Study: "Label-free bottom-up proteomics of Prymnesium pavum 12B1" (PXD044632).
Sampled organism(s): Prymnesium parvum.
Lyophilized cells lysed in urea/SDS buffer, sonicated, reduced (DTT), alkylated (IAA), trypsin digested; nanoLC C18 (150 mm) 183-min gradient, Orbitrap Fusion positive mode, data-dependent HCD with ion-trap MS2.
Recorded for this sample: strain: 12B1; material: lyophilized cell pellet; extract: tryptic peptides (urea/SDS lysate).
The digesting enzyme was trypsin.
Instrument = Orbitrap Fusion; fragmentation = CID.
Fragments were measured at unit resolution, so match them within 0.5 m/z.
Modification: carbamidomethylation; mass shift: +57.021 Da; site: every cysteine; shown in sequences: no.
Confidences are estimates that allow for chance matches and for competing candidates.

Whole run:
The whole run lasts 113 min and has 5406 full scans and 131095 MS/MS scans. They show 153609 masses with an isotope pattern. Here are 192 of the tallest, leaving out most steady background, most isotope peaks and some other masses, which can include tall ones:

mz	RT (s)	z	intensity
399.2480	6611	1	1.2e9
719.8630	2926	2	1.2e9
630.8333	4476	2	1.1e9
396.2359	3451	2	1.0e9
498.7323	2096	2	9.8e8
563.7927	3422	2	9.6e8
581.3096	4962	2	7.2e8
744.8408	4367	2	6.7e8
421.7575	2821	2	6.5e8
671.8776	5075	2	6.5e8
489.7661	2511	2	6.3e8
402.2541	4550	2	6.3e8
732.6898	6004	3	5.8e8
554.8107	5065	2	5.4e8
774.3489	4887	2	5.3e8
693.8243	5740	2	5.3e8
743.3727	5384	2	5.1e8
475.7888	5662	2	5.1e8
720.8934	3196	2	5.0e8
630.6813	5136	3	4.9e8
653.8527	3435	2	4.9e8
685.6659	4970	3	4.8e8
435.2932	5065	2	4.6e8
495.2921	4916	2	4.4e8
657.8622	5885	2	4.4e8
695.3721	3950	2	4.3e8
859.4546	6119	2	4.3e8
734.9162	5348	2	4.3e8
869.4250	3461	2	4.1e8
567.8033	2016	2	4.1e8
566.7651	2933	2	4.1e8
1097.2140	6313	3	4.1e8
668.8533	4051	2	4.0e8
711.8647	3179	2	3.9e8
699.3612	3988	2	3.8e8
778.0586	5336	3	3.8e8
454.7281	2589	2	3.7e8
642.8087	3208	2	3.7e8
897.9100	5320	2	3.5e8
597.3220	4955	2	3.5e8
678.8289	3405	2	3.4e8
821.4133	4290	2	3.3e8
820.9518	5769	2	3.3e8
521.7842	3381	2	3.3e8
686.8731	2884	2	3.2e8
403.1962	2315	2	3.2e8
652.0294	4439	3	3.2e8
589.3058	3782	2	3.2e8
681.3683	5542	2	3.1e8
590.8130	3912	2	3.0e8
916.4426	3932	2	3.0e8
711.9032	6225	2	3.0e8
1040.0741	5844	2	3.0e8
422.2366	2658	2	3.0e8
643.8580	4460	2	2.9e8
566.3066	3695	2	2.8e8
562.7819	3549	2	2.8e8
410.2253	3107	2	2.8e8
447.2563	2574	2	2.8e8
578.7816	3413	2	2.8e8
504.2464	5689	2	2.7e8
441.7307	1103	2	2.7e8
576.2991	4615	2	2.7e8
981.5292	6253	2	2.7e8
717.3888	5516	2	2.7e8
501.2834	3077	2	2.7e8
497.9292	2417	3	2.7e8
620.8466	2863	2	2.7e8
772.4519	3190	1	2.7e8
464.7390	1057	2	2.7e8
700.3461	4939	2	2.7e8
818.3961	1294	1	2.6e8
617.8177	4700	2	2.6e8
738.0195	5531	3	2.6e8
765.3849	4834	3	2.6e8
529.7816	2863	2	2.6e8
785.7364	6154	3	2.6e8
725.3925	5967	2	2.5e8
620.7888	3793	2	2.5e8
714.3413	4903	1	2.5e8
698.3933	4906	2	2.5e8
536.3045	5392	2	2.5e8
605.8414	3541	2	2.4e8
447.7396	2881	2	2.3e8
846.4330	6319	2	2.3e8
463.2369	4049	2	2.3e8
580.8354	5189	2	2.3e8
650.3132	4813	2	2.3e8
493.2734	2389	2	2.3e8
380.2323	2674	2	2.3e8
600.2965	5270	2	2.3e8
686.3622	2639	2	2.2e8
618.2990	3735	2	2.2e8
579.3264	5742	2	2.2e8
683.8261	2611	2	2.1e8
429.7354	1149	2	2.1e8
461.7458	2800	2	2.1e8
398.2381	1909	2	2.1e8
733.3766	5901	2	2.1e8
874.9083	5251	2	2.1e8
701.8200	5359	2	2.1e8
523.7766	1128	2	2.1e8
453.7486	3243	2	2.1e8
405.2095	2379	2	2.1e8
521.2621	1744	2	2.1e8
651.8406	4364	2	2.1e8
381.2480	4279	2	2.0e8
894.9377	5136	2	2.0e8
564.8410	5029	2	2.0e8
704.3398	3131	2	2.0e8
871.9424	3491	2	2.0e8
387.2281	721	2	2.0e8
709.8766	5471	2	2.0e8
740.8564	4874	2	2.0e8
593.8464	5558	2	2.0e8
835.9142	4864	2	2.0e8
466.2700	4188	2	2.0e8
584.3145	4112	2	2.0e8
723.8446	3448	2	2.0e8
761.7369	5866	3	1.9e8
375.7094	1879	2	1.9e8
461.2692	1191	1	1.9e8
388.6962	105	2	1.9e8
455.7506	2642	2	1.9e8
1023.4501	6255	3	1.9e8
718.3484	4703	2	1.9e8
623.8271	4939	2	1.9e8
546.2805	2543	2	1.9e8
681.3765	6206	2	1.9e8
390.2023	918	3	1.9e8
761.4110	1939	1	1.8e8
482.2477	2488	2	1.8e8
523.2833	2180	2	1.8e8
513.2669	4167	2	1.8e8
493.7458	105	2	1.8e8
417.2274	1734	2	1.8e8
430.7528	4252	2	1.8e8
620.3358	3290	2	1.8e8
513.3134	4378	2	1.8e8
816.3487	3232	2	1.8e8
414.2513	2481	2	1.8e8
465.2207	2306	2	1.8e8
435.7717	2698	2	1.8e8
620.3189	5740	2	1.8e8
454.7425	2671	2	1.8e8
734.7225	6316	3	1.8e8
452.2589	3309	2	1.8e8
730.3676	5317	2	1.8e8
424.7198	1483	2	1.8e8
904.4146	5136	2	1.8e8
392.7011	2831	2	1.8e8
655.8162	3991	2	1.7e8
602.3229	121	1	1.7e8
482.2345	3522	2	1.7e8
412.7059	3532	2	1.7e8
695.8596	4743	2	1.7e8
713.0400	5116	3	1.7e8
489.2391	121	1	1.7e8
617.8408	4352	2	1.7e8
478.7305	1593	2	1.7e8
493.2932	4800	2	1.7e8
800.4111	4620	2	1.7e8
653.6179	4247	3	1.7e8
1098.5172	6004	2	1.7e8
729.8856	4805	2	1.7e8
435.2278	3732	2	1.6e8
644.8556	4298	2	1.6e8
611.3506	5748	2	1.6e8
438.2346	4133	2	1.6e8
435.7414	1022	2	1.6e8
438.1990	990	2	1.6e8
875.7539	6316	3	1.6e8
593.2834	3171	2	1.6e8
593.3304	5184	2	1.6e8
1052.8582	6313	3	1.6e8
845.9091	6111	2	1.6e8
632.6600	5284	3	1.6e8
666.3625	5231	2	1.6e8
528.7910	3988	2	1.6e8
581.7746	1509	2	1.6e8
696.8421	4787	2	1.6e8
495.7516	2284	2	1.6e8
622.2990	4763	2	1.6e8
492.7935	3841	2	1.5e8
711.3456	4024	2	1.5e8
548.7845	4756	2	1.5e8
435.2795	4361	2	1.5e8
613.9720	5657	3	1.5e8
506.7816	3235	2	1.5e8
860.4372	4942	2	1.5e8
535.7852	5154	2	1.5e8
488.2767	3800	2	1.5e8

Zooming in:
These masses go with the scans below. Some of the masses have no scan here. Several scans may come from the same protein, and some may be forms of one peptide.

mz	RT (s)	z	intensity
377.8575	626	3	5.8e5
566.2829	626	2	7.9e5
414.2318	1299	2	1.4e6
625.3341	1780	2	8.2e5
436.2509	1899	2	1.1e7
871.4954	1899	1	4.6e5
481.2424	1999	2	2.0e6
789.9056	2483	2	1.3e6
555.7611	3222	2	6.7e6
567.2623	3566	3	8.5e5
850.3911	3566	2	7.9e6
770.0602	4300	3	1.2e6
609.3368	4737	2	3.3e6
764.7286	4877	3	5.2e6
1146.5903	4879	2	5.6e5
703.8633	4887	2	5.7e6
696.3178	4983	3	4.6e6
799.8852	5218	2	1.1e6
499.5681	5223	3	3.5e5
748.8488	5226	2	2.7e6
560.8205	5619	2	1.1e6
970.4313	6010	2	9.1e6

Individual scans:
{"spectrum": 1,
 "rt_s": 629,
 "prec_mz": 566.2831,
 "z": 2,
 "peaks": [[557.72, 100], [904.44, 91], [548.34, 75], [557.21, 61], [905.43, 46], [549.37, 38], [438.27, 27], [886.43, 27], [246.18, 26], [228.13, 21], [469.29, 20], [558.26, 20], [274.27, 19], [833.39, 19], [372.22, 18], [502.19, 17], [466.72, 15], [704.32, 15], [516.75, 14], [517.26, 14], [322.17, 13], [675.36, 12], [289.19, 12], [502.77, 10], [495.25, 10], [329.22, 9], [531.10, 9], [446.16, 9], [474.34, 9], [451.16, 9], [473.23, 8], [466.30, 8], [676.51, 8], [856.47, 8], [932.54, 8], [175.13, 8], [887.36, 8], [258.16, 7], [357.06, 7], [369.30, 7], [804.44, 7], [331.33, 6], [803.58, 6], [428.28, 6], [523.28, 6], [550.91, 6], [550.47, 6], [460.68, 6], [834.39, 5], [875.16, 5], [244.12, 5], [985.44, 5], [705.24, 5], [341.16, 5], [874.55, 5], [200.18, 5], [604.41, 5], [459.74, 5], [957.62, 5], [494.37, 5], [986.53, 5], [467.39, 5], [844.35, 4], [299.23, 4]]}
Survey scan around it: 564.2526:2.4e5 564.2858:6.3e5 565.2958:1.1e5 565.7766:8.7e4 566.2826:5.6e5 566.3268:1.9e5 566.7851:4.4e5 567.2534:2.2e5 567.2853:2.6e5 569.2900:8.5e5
Peak assignments:
y1 +R	175.13
y2 +A	246.18
y4 +AE	446.16
y6 +EE	704.32
y7 +E	833.39
y8 +A	904.44
y9^2+ +K	516.75
b3 +VKA	299.23
b8	886.43
b9 +A	957.62
a2	200.18
b2 or y2-18	228.13
precursor-18^2+	557.72
y6 isotope	705.24
y7 isotope	834.39
y8 isotope	905.43
Call: VKAEEEAEAR
P(correct): 0.99
Protein: peptidylprolyl isomerase (AB1Y20_009641, A0AB34K0Y8)

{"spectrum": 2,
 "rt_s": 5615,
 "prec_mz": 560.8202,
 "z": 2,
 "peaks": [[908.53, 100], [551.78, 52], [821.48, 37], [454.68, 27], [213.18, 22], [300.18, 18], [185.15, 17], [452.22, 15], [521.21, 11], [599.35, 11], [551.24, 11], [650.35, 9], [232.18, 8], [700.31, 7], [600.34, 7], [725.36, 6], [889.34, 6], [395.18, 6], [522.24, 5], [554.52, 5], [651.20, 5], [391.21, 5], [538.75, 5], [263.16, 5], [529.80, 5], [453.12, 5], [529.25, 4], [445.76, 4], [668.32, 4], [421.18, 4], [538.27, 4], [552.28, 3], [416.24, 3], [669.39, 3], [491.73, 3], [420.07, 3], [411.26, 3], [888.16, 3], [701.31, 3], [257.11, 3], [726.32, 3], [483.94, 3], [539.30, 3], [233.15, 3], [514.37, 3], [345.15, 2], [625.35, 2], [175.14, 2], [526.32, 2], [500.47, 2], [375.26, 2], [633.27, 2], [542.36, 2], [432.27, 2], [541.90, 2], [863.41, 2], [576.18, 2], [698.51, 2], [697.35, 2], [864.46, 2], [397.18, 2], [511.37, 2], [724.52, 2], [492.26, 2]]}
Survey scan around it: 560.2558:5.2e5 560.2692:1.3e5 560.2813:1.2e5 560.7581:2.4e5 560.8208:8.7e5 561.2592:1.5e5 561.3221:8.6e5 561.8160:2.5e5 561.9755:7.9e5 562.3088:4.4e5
Peak assignments:
y3 +PFK	391.21
y4 +F	538.27
y5 +S	625.35
y7 +PV	821.48
y7^2+	411.26
y8 +S	908.53
y8^2+	454.68
b2 +VI	213.18
b3 +S	300.18
y4-17	521.21
a2	185.15
precursor-18^2+	551.78
Call: VISPVSFPFK
P(correct): 0.99
Protein: Very-long-chain (3R)-3-hydroxyacyl-CoA dehydratase (AB1Y20_012072, A0AB34INQ1)

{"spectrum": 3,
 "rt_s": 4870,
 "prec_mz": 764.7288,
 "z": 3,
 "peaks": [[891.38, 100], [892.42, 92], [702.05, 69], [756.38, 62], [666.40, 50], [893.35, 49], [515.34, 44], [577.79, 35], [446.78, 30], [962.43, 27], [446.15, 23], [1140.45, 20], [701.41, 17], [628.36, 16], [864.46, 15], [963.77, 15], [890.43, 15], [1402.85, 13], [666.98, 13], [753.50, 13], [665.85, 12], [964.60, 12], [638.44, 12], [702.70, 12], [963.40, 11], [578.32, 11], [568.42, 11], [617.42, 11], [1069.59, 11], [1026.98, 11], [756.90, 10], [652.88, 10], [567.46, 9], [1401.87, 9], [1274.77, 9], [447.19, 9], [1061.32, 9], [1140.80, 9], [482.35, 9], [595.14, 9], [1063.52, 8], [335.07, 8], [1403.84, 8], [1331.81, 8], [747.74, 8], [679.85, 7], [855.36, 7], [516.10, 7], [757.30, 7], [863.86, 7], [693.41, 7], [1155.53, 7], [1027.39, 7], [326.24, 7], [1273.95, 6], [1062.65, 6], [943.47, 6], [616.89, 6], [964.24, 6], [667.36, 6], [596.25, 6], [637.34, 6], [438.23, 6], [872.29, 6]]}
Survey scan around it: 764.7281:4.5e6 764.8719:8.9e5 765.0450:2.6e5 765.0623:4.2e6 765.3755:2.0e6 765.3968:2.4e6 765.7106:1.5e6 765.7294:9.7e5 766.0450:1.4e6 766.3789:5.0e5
Peak assignments:
y2 +CR	335.07
y4 +ME	595.14
y5 +A	666.40
y7 +PQ	891.38
y8 +A	962.43
y9 +V	1061.32
b13^2+	665.85
b14 +A	1401.87
b14^2+	701.41
y3-18 or y7^2+	446.15
y8 isotope	963.40
Call: LKPLDPTLGPQAVAPQAMECR
P(correct): 0.90
Protein: Uncharacterized protein (AB1Y20_012749, A0AB34IIR4)

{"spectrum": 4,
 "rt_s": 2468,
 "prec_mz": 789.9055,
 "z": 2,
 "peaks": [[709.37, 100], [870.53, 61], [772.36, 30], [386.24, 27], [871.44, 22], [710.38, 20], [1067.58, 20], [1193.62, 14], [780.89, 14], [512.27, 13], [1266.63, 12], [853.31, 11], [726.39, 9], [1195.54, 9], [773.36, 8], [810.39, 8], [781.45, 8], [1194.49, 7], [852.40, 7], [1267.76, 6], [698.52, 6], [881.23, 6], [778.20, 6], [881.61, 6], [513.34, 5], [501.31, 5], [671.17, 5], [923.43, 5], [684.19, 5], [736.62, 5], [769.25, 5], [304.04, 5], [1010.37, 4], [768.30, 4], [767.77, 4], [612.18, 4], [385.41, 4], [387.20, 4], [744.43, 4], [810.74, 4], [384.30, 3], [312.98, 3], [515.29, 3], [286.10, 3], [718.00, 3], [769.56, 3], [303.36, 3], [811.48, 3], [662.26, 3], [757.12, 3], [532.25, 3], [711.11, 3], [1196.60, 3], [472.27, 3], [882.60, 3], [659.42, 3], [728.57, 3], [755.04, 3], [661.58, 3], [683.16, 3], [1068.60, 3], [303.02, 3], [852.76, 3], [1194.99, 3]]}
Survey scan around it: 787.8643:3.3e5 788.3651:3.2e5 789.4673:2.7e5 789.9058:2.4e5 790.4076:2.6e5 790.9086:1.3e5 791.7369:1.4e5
Peak assignments:
y4	386.24
y5 +E	515.29
y7 +PP	709.37
y8 +T	810.39
y9 +A	881.61
y11 +GE	1067.58
y12 +Q	1195.54
y13 +A	1266.63
b4	384.30
b5 +Q	512.27
b9	870.53
b12 +PPE	1193.62
b9-18	852.40
b9-17	853.31
precursor-18^2+	780.89
y4 isotope	387.20
b5 isotope	513.34
y7 isotope	710.38
b9 isotope	871.44
y9 isotope	882.60
y11 isotope	1068.60
b12 isotope	1194.49
y12 isotope	1196.60
y13 isotope	1267.76
Call: AQLAQGEATPPEPAAK
P(correct): 0.99
Protein: Very-long-chain (3R)-3-hydroxyacyl-CoA dehydratase (AB1Y20_012072, A0AB34INQ1)

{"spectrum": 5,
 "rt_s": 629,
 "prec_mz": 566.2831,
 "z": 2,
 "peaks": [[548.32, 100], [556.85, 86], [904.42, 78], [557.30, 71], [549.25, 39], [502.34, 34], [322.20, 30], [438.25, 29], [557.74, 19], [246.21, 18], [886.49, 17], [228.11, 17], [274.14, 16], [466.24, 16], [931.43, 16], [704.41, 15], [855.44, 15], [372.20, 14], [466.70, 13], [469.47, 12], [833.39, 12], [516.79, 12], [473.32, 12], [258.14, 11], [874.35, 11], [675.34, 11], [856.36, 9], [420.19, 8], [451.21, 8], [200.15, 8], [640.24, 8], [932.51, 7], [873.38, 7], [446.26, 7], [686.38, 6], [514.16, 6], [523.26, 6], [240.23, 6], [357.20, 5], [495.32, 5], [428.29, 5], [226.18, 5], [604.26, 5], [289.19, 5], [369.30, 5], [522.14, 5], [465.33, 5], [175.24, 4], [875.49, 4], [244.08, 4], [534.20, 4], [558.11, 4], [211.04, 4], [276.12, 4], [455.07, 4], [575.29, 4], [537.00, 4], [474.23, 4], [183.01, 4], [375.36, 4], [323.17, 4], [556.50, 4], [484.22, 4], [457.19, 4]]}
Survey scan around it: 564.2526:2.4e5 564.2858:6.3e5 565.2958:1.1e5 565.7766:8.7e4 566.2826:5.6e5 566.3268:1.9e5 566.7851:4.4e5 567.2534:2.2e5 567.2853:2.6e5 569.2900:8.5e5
Same precursor as scan 1 and at about the same time. Recurring here: that scan's b8, y1, y2, y4, y6, y7, y8 and y9^2+.
Peak assignments:
y1 +R	175.24
y2 +A	246.21
y3 +E	375.36
y4 +A	446.26
y5 +E	575.29
y6 +E	704.41
y7 +E	833.39
y8 +A	904.42
y9^2+ +K	516.79
b2 +VK	228.11
b8	886.49
y3-18	357.20
b2-17	211.04
a2	200.15
precursor-18^2+	556.85
Call: VKAEEEAEAR
P(correct): 0.99
Protein: peptidylprolyl isomerase (AB1Y20_009641, A0AB34K0Y8)

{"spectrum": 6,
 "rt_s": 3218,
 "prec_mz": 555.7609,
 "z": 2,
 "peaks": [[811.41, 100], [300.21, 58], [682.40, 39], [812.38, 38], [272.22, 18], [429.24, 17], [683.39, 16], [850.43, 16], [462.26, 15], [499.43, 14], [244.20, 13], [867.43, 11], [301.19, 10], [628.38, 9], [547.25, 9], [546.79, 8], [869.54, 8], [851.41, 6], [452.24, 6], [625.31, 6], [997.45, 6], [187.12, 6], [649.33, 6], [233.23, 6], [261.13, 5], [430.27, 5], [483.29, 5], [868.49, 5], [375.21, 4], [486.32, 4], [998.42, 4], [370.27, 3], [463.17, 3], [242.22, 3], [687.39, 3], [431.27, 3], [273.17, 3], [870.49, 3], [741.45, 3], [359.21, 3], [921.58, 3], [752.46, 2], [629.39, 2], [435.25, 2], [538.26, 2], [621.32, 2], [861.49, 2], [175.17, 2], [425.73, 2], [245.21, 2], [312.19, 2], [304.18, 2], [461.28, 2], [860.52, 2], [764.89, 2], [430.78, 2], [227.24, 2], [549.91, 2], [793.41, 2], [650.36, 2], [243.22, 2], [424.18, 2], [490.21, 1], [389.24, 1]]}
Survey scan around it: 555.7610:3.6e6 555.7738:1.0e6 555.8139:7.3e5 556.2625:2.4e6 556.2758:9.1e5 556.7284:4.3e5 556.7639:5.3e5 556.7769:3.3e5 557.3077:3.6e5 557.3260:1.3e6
Peak assignments:
y1 +R	175.17
y2 +E	304.18
y3 +A	375.21
y4 +S	462.26
y5 +Y	625.31
y6 +G	682.40
y7 +E	811.41
y8 +W	997.45
y8^2+	499.43
b2 +IW	300.21
b3 +E	429.24
b4 +G	486.32
b5 +Y	649.33
y7-18	793.41
a2	272.22
a5	621.32
precursor-18^2+	546.79
b3 isotope	430.27
y4 isotope	463.17
b5 isotope	650.36
y6 isotope	683.39
y7 isotope	812.38
y8 isotope	998.42
Call: IWEGYSAER
P(correct): 0.99
Protein: Uncharacterized protein (AB1Y20_012749, A0AB34IIR4)

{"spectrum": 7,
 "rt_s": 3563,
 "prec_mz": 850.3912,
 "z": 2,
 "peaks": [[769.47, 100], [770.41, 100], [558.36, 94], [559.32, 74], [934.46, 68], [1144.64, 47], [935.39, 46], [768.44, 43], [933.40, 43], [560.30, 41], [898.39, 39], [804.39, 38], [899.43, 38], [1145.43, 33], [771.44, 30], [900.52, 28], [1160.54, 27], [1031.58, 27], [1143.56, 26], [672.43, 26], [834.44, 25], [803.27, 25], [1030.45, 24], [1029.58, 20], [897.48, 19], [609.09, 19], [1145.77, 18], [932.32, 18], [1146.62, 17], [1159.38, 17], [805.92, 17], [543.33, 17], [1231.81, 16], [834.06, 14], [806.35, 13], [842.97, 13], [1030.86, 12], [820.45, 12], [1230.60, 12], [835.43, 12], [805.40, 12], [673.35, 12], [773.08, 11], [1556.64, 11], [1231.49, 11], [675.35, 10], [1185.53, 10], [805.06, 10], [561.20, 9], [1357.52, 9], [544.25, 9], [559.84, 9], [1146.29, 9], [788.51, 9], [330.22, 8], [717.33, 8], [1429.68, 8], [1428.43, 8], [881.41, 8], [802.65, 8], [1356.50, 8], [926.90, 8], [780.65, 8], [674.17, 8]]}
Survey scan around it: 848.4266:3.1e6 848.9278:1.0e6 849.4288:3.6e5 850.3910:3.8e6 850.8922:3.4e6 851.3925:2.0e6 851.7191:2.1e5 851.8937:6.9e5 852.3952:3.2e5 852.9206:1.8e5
Peak assignments:
y5	558.36
y7 +PL	768.44
y8 +E	897.48
b6	543.33
b7 +E	672.43
b8 +M	803.27
b9 +E	932.32
b10 +P	1029.58
b7 isotope	673.35
Call: AAEEAAEMEPLPDAQK
P(correct): 0.90
Protein: Uncharacterized protein (AB1Y20_012749, A0AB34IIR4)

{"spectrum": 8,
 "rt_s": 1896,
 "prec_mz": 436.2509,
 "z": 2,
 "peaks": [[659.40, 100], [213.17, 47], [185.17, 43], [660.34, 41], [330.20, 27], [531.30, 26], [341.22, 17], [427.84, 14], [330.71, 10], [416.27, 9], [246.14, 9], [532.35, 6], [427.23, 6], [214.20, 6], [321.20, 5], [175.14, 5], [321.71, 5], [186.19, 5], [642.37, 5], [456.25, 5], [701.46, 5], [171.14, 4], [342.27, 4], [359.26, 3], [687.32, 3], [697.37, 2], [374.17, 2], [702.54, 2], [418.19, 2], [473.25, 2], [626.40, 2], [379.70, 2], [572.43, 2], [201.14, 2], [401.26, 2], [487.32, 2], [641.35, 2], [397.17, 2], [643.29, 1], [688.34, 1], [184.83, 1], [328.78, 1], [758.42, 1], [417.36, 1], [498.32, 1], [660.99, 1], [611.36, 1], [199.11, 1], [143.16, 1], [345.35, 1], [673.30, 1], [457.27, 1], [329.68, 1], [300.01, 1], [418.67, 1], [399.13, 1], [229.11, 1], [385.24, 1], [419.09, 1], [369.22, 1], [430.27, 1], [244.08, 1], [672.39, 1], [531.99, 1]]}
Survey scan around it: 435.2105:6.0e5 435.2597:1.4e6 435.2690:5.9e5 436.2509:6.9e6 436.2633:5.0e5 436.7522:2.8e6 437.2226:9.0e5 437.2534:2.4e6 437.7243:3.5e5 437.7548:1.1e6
Peak assignments:
y1 +R	175.14
y2 +A	246.14
y3 +L	359.26
y4 +G	416.27
y5 +D	531.30
y6 +Q	659.40
y6^2+	330.20
y7^2+ +V	379.70
b2 +LV	213.17
b3 +Q	341.22
b4 +D	456.25
b6 +GL	626.40
b7 +A	697.37
y6-17	642.37
a2	185.17
precursor-18^2+	427.23
y4 isotope	417.36
b4 isotope	457.27
y6-17 isotope	643.29
y6 isotope	660.34
Call: LVQDGLAR
P(correct): 0.99
Protein: Uncharacterized protein (AB1Y20_012749, A0AB34IIR4)

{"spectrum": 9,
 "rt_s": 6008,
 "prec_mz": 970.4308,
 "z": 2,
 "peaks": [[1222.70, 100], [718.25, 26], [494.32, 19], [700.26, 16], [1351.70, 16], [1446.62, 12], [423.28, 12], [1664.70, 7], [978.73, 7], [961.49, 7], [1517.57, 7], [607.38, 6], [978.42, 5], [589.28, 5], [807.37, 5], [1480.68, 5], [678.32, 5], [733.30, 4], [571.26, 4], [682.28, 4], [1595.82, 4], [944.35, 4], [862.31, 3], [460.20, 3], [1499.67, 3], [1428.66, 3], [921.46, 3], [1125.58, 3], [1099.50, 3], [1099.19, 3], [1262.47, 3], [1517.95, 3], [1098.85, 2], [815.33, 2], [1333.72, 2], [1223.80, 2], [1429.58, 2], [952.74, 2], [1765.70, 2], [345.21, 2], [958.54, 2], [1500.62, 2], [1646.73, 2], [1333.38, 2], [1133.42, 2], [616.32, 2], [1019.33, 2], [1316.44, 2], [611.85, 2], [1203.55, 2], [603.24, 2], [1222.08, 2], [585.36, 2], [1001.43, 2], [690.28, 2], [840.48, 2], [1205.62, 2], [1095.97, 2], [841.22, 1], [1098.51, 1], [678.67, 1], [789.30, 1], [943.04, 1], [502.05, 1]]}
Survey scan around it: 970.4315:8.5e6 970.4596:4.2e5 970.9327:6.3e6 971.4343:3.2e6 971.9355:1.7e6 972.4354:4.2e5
Peak assignments:
y3 +FTR	423.28
y4 +A	494.32
y5 +L	607.38
y6 +A	678.32
y7 +E	807.37
y8 +N	921.46
y9 +G	978.42
y10 +F	1125.58
y11 +P	1222.70
y12 +E	1351.70
y13 +E	1480.68
y14 +D	1595.82
b4	345.21
b5 +D	460.20
b7 +EE	718.25
b8 +P	815.33
b11 +FGN	1133.42
b12 +E	1262.47
b14 +AL	1446.62
b15 +A	1517.57
b16 +F	1664.70
b17 +T	1765.70
b6-18	571.26
b7-18	700.26
b9-18	944.35
b10-18	1001.43
b14-18	1428.66
b15-18	1499.67
b16-18	1646.73
y11 isotope	1223.80
Call: DTGADEEPFGNEALAFTR
P(correct): 0.99
Protein: Uncharacterized protein (AB1Y20_012749, A0AB34IIR4)

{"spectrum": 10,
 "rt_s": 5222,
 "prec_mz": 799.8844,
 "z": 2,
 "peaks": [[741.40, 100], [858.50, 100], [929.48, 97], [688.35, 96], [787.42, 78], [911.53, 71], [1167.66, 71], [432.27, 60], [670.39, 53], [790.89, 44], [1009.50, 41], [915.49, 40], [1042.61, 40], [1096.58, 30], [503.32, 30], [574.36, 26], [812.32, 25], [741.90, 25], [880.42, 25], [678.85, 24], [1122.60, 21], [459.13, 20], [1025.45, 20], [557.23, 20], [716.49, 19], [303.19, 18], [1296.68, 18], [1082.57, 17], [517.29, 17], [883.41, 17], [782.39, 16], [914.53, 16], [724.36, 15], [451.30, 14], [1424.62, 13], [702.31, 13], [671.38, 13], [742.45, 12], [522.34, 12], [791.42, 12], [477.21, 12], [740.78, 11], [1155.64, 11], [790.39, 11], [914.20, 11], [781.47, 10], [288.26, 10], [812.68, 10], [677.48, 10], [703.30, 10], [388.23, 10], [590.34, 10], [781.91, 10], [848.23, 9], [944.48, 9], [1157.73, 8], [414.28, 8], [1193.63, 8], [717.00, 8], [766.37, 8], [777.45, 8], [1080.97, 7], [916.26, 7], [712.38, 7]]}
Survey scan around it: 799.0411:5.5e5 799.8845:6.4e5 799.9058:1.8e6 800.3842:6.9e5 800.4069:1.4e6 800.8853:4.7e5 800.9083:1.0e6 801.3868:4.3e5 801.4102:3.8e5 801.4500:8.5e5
Peak assignments:
y2 +IR	288.26
y3 +Y	451.30
y4 +A	522.34
y6 +DE	766.37
y7 +N	880.42
y8 +E	1009.50
y9 +L	1122.60
y10 +A	1193.63
y11^2+ +Y	678.85
b4	477.21
b5 +L	590.34
b12	1424.62
b3-18	388.23
b4-18	459.13
precursor-18^2+	790.89
Call: EIYALENDEAYIR
P(correct): 0.99
Protein: peptidylprolyl isomerase (AB1Y20_009641, A0AB34K0Y8)

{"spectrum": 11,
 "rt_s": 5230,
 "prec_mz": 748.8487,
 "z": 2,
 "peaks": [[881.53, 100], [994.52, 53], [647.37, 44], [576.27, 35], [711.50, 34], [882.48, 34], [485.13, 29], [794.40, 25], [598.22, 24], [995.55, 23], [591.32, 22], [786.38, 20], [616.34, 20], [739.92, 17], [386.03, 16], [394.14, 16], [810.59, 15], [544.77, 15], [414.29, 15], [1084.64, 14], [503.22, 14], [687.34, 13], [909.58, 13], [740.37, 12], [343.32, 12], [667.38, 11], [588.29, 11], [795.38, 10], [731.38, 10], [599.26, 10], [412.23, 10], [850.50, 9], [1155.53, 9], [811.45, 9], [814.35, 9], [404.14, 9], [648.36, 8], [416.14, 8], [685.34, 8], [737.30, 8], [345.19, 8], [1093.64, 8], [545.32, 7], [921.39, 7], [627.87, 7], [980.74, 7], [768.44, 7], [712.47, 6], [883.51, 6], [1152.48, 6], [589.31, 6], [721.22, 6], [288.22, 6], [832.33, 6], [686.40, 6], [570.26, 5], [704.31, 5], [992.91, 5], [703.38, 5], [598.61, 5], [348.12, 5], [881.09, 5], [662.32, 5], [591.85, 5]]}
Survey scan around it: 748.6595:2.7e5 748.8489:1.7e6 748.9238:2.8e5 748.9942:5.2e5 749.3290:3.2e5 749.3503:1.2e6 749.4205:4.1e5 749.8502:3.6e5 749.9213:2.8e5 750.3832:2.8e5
Peak assignments:
y2 +IR	288.22
y3 +G	345.19
y4 +A	416.14
y5 +C	576.27
y6 +A	647.37
y7 +F	794.40
y8 +S	881.53
y9 +I	994.52
y10 +V	1093.64
b3 +ENC	404.14
b4 +V	503.22
b5 +I	616.34
b6 +S	703.38
b7 +F	850.50
b8 +A	921.39
b10 +CA	1152.48
b4-18	485.13
b5-18	598.22
b6-18	685.34
b7-18	832.33
a5	588.29
precursor-18^2+	739.92
y6 isotope	648.36
y7 isotope	795.38
y8 isotope	882.48
y9 isotope	995.55
Call: ENCVISFACAGIR
P(correct): 0.99
Protein: Uncharacterized protein (AB1Y20_012749, A0AB34IIR4)

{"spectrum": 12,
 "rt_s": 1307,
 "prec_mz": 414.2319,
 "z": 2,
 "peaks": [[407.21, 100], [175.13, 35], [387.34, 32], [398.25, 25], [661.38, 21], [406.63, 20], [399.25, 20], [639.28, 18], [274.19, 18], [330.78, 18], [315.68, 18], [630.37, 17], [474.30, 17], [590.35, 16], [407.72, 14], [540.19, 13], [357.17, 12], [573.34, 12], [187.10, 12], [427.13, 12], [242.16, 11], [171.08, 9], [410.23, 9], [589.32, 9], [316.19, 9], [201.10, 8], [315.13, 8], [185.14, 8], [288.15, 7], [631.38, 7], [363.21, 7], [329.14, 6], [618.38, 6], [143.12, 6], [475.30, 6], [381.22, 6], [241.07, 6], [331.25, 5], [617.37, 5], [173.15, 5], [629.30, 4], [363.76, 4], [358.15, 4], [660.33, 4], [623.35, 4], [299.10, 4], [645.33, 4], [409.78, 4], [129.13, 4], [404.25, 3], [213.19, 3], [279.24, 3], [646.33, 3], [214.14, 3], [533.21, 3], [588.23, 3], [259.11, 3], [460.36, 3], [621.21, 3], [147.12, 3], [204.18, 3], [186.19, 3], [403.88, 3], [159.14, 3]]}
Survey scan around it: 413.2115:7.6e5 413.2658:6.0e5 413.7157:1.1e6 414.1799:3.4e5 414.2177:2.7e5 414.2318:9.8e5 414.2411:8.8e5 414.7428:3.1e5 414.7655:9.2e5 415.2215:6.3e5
Peak assignments: nothing assigned
Call: unknown

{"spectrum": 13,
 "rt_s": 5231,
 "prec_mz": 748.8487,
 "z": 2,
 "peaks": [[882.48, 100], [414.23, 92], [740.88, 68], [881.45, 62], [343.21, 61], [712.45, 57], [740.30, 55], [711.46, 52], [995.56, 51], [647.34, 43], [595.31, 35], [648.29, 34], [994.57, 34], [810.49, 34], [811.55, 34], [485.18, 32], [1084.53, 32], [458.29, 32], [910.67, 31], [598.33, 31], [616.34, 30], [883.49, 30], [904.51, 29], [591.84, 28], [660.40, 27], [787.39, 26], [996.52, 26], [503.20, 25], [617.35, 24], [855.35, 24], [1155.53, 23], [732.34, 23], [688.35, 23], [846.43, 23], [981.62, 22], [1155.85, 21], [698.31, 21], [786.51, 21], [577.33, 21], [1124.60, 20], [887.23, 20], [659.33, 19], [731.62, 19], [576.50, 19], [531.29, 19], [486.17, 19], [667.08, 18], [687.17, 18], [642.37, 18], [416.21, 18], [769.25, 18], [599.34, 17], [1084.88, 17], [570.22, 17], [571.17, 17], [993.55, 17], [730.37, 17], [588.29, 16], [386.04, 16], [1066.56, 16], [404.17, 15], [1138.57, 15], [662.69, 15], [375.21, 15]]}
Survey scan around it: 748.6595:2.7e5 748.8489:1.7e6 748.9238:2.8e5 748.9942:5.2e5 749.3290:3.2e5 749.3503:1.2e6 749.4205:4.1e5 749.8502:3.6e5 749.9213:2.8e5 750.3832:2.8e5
Same precursor as scan 11 and at about the same time. The peaks in common include that scan's b3, b4, b5, y4, y5, y6, y8 and y9.
Peak assignments:
y4	416.21
y5 +C	576.50
y6 +A	647.34
y8 +SF	881.45
y9 +I	994.57
b3 +ENC	404.17
b4 +V	503.20
b5 +I	616.34
b3-18	386.04
b4-18	485.18
b5-18	598.33
b8-17	904.51
a5	588.29
precursor-18^2+	740.30
Call: ENCVISFACAGIR
P(correct): 0.99
Protein: Uncharacterized protein (AB1Y20_012749, A0AB34IIR4)

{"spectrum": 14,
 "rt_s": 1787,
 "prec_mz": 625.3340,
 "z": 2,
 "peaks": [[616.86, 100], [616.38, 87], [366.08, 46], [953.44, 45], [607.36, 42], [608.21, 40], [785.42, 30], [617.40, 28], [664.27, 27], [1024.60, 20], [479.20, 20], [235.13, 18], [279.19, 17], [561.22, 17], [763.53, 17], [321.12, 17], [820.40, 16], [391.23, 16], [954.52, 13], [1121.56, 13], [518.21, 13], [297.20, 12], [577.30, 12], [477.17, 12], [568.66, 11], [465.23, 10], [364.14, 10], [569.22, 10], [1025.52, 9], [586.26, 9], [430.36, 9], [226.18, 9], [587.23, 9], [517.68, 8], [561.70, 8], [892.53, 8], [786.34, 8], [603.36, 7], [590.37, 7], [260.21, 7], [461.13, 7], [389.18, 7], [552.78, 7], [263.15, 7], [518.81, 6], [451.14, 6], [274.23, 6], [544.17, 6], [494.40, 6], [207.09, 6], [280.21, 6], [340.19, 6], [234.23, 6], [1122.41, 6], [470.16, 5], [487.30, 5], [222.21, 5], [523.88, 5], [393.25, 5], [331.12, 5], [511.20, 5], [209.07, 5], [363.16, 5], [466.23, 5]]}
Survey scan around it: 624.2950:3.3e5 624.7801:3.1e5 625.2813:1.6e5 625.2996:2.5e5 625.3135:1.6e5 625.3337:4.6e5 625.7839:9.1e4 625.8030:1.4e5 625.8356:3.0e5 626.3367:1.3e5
Peak assignments:
y3 +PWK	430.36
y7	785.42
y7^2+	393.25
y9 +PA	953.44
y9^2+	477.17
y10 +A	1024.60
y11 +P	1121.56
y11^2+	561.22
b2 +KP	226.18
b3 +A	297.20
b5 +PA	465.23
b9	820.40
b2-17	209.07
b3-18	279.19
precursor-18^2+	616.38
y7 isotope	786.34
y9 isotope	954.52
y10 isotope	1025.52
y11 isotope	1122.41
Call: KPAPAPGSNPWK
P(correct): 0.99
Protein: Uncharacterized protein (AB1Y20_012749, A0AB34IIR4)

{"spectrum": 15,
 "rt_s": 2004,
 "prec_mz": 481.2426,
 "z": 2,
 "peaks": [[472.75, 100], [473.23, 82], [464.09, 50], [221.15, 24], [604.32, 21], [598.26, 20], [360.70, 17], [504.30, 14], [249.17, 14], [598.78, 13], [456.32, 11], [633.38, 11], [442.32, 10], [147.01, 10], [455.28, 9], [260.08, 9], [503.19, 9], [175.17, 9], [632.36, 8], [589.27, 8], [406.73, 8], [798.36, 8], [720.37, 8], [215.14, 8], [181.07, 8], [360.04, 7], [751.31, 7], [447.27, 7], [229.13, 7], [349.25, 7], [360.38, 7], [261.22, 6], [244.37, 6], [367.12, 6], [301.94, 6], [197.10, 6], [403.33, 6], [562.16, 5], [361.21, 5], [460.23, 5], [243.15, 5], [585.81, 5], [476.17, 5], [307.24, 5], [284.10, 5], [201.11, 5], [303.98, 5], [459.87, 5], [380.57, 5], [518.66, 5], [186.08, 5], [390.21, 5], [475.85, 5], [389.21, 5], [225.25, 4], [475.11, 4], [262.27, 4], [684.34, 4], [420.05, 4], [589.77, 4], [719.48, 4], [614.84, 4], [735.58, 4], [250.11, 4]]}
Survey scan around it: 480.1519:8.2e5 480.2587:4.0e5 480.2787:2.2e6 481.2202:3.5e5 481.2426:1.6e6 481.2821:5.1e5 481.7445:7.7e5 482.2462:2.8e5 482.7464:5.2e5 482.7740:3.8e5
Peak assignments: nothing assigned
Call: none found

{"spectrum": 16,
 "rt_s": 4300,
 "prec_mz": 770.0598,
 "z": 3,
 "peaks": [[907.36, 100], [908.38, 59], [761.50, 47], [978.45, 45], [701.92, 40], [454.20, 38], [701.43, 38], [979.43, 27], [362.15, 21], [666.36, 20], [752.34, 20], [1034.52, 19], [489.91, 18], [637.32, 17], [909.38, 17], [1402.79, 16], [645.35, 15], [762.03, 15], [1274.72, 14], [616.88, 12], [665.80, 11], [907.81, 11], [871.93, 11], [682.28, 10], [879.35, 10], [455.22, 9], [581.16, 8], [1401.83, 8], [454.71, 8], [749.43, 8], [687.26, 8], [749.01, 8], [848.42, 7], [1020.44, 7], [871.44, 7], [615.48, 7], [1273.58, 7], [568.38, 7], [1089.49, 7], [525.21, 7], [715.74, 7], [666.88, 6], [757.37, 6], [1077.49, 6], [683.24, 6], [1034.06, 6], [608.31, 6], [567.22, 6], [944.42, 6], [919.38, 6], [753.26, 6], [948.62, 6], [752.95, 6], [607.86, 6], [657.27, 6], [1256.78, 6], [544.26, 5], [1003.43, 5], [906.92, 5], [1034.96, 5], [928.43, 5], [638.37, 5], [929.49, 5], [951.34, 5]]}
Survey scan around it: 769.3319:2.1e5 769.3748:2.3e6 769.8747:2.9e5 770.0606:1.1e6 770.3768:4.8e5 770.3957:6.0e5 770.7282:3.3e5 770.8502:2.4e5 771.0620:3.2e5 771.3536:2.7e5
Relative to scan 3, the neutral mass is about 15.99 Da heavier. Shared peaks include scan 3's b14 and b14^2+. Moved by the same mass: scan 3's y5 to 682.28, y7 to 907.36, y8 to 978.45, y9 to 1077.49.
Peak assignments:
y5	682.28
y7 +PQ	907.36
y7^2+	454.20
y8 +A	978.45
y8^2+	489.91
y9 +V	1077.49
y12^2+ +PQA	687.26
y16^2+	871.44
y19^2+ +PLD	1034.06
b5	567.22
b11^2+	581.16
b13^2+ +AV	666.36
b14 +A	1401.83
b14^2+	701.43
y8 isotope	979.43
Call: LKPLDPTLGPQAVAPQAM(+15.99)ECR
P(correct): 0.99
Protein: Uncharacterized protein (AB1Y20_012749, A0AB34IIR4)

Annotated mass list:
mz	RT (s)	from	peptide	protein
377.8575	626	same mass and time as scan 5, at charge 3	VKAEEEAEAR	peptidylprolyl isomerase (A0AB34K0Y8)
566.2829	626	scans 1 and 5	VKAEEEAEAR	peptidylprolyl isomerase (A0AB34K0Y8)
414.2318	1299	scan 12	unlabelled	-
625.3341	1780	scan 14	KPAPAPGSNPWK	Uncharacterized protein (A0AB34IIR4)
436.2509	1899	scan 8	LVQDGLAR	Uncharacterized protein (A0AB34IIR4)
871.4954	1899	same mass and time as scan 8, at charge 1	LVQDGLAR	Uncharacterized protein (A0AB34IIR4)
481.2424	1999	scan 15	unlabelled	-
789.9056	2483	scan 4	AQLAQGEATPPEPAAK	Very-long-chain (3R)-3-hydroxyacyl-CoA dehydratase (A0AB34INQ1)
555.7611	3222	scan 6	IWEGYSAER	Uncharacterized protein (A0AB34IIR4)
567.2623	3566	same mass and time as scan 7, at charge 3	AAEEAAEMEPLPDAQK	Uncharacterized protein (A0AB34IIR4)
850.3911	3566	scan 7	AAEEAAEMEPLPDAQK	Uncharacterized protein (A0AB34IIR4)
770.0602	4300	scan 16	LKPLDPTLGPQAVAPQAM(+15.99)ECR	Uncharacterized protein (A0AB34IIR4)
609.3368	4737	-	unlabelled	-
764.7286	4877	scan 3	LKPLDPTLGPQAVAPQAMECR	Uncharacterized protein (A0AB34IIR4)
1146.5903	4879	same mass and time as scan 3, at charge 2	LKPLDPTLGPQAVAPQAMECR	Uncharacterized protein (A0AB34IIR4)
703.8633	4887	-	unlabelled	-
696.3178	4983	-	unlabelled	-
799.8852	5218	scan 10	EIYALENDEAYIR	peptidylprolyl isomerase (A0AB34K0Y8)
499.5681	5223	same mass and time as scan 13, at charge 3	ENCVISFACAGIR	Uncharacterized protein (A0AB34IIR4)
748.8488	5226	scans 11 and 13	ENCVISFACAGIR	Uncharacterized protein (A0AB34IIR4)
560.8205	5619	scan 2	VISPVSFPFK	Very-long-chain (3R)-3-hydroxyacyl-CoA dehydratase (A0AB34INQ1)
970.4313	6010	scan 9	DTGADEEPFGNEALAFTR	Uncharacterized protein (A0AB34IIR4)

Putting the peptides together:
- Scans 1, 5 and 10: 2 peptides of peptidylprolyl isomerase (AB1Y20_009641, A0AB34K0Y8). These scans cover residues 38-50 and 83-92 of its 252 residues.
- Scans 2 and 4: 2 peptides of Very-long-chain (3R)-3-hydroxyacyl-CoA dehydratase (AB1Y20_012072, A0AB34INQ1). These scans cover residues 99-108 and 122-137 of its 137 residues.
- Scans 3, 6, 7, 8, 9, 11, 13, 14 and 16: 7 peptides of Uncharacterized protein (AB1Y20_012749, A0AB34IIR4). These scans cover residues 506-518, 526-543, 610-618, 627-642, 737-757, 816-823 and 871-882 of its 883 residues.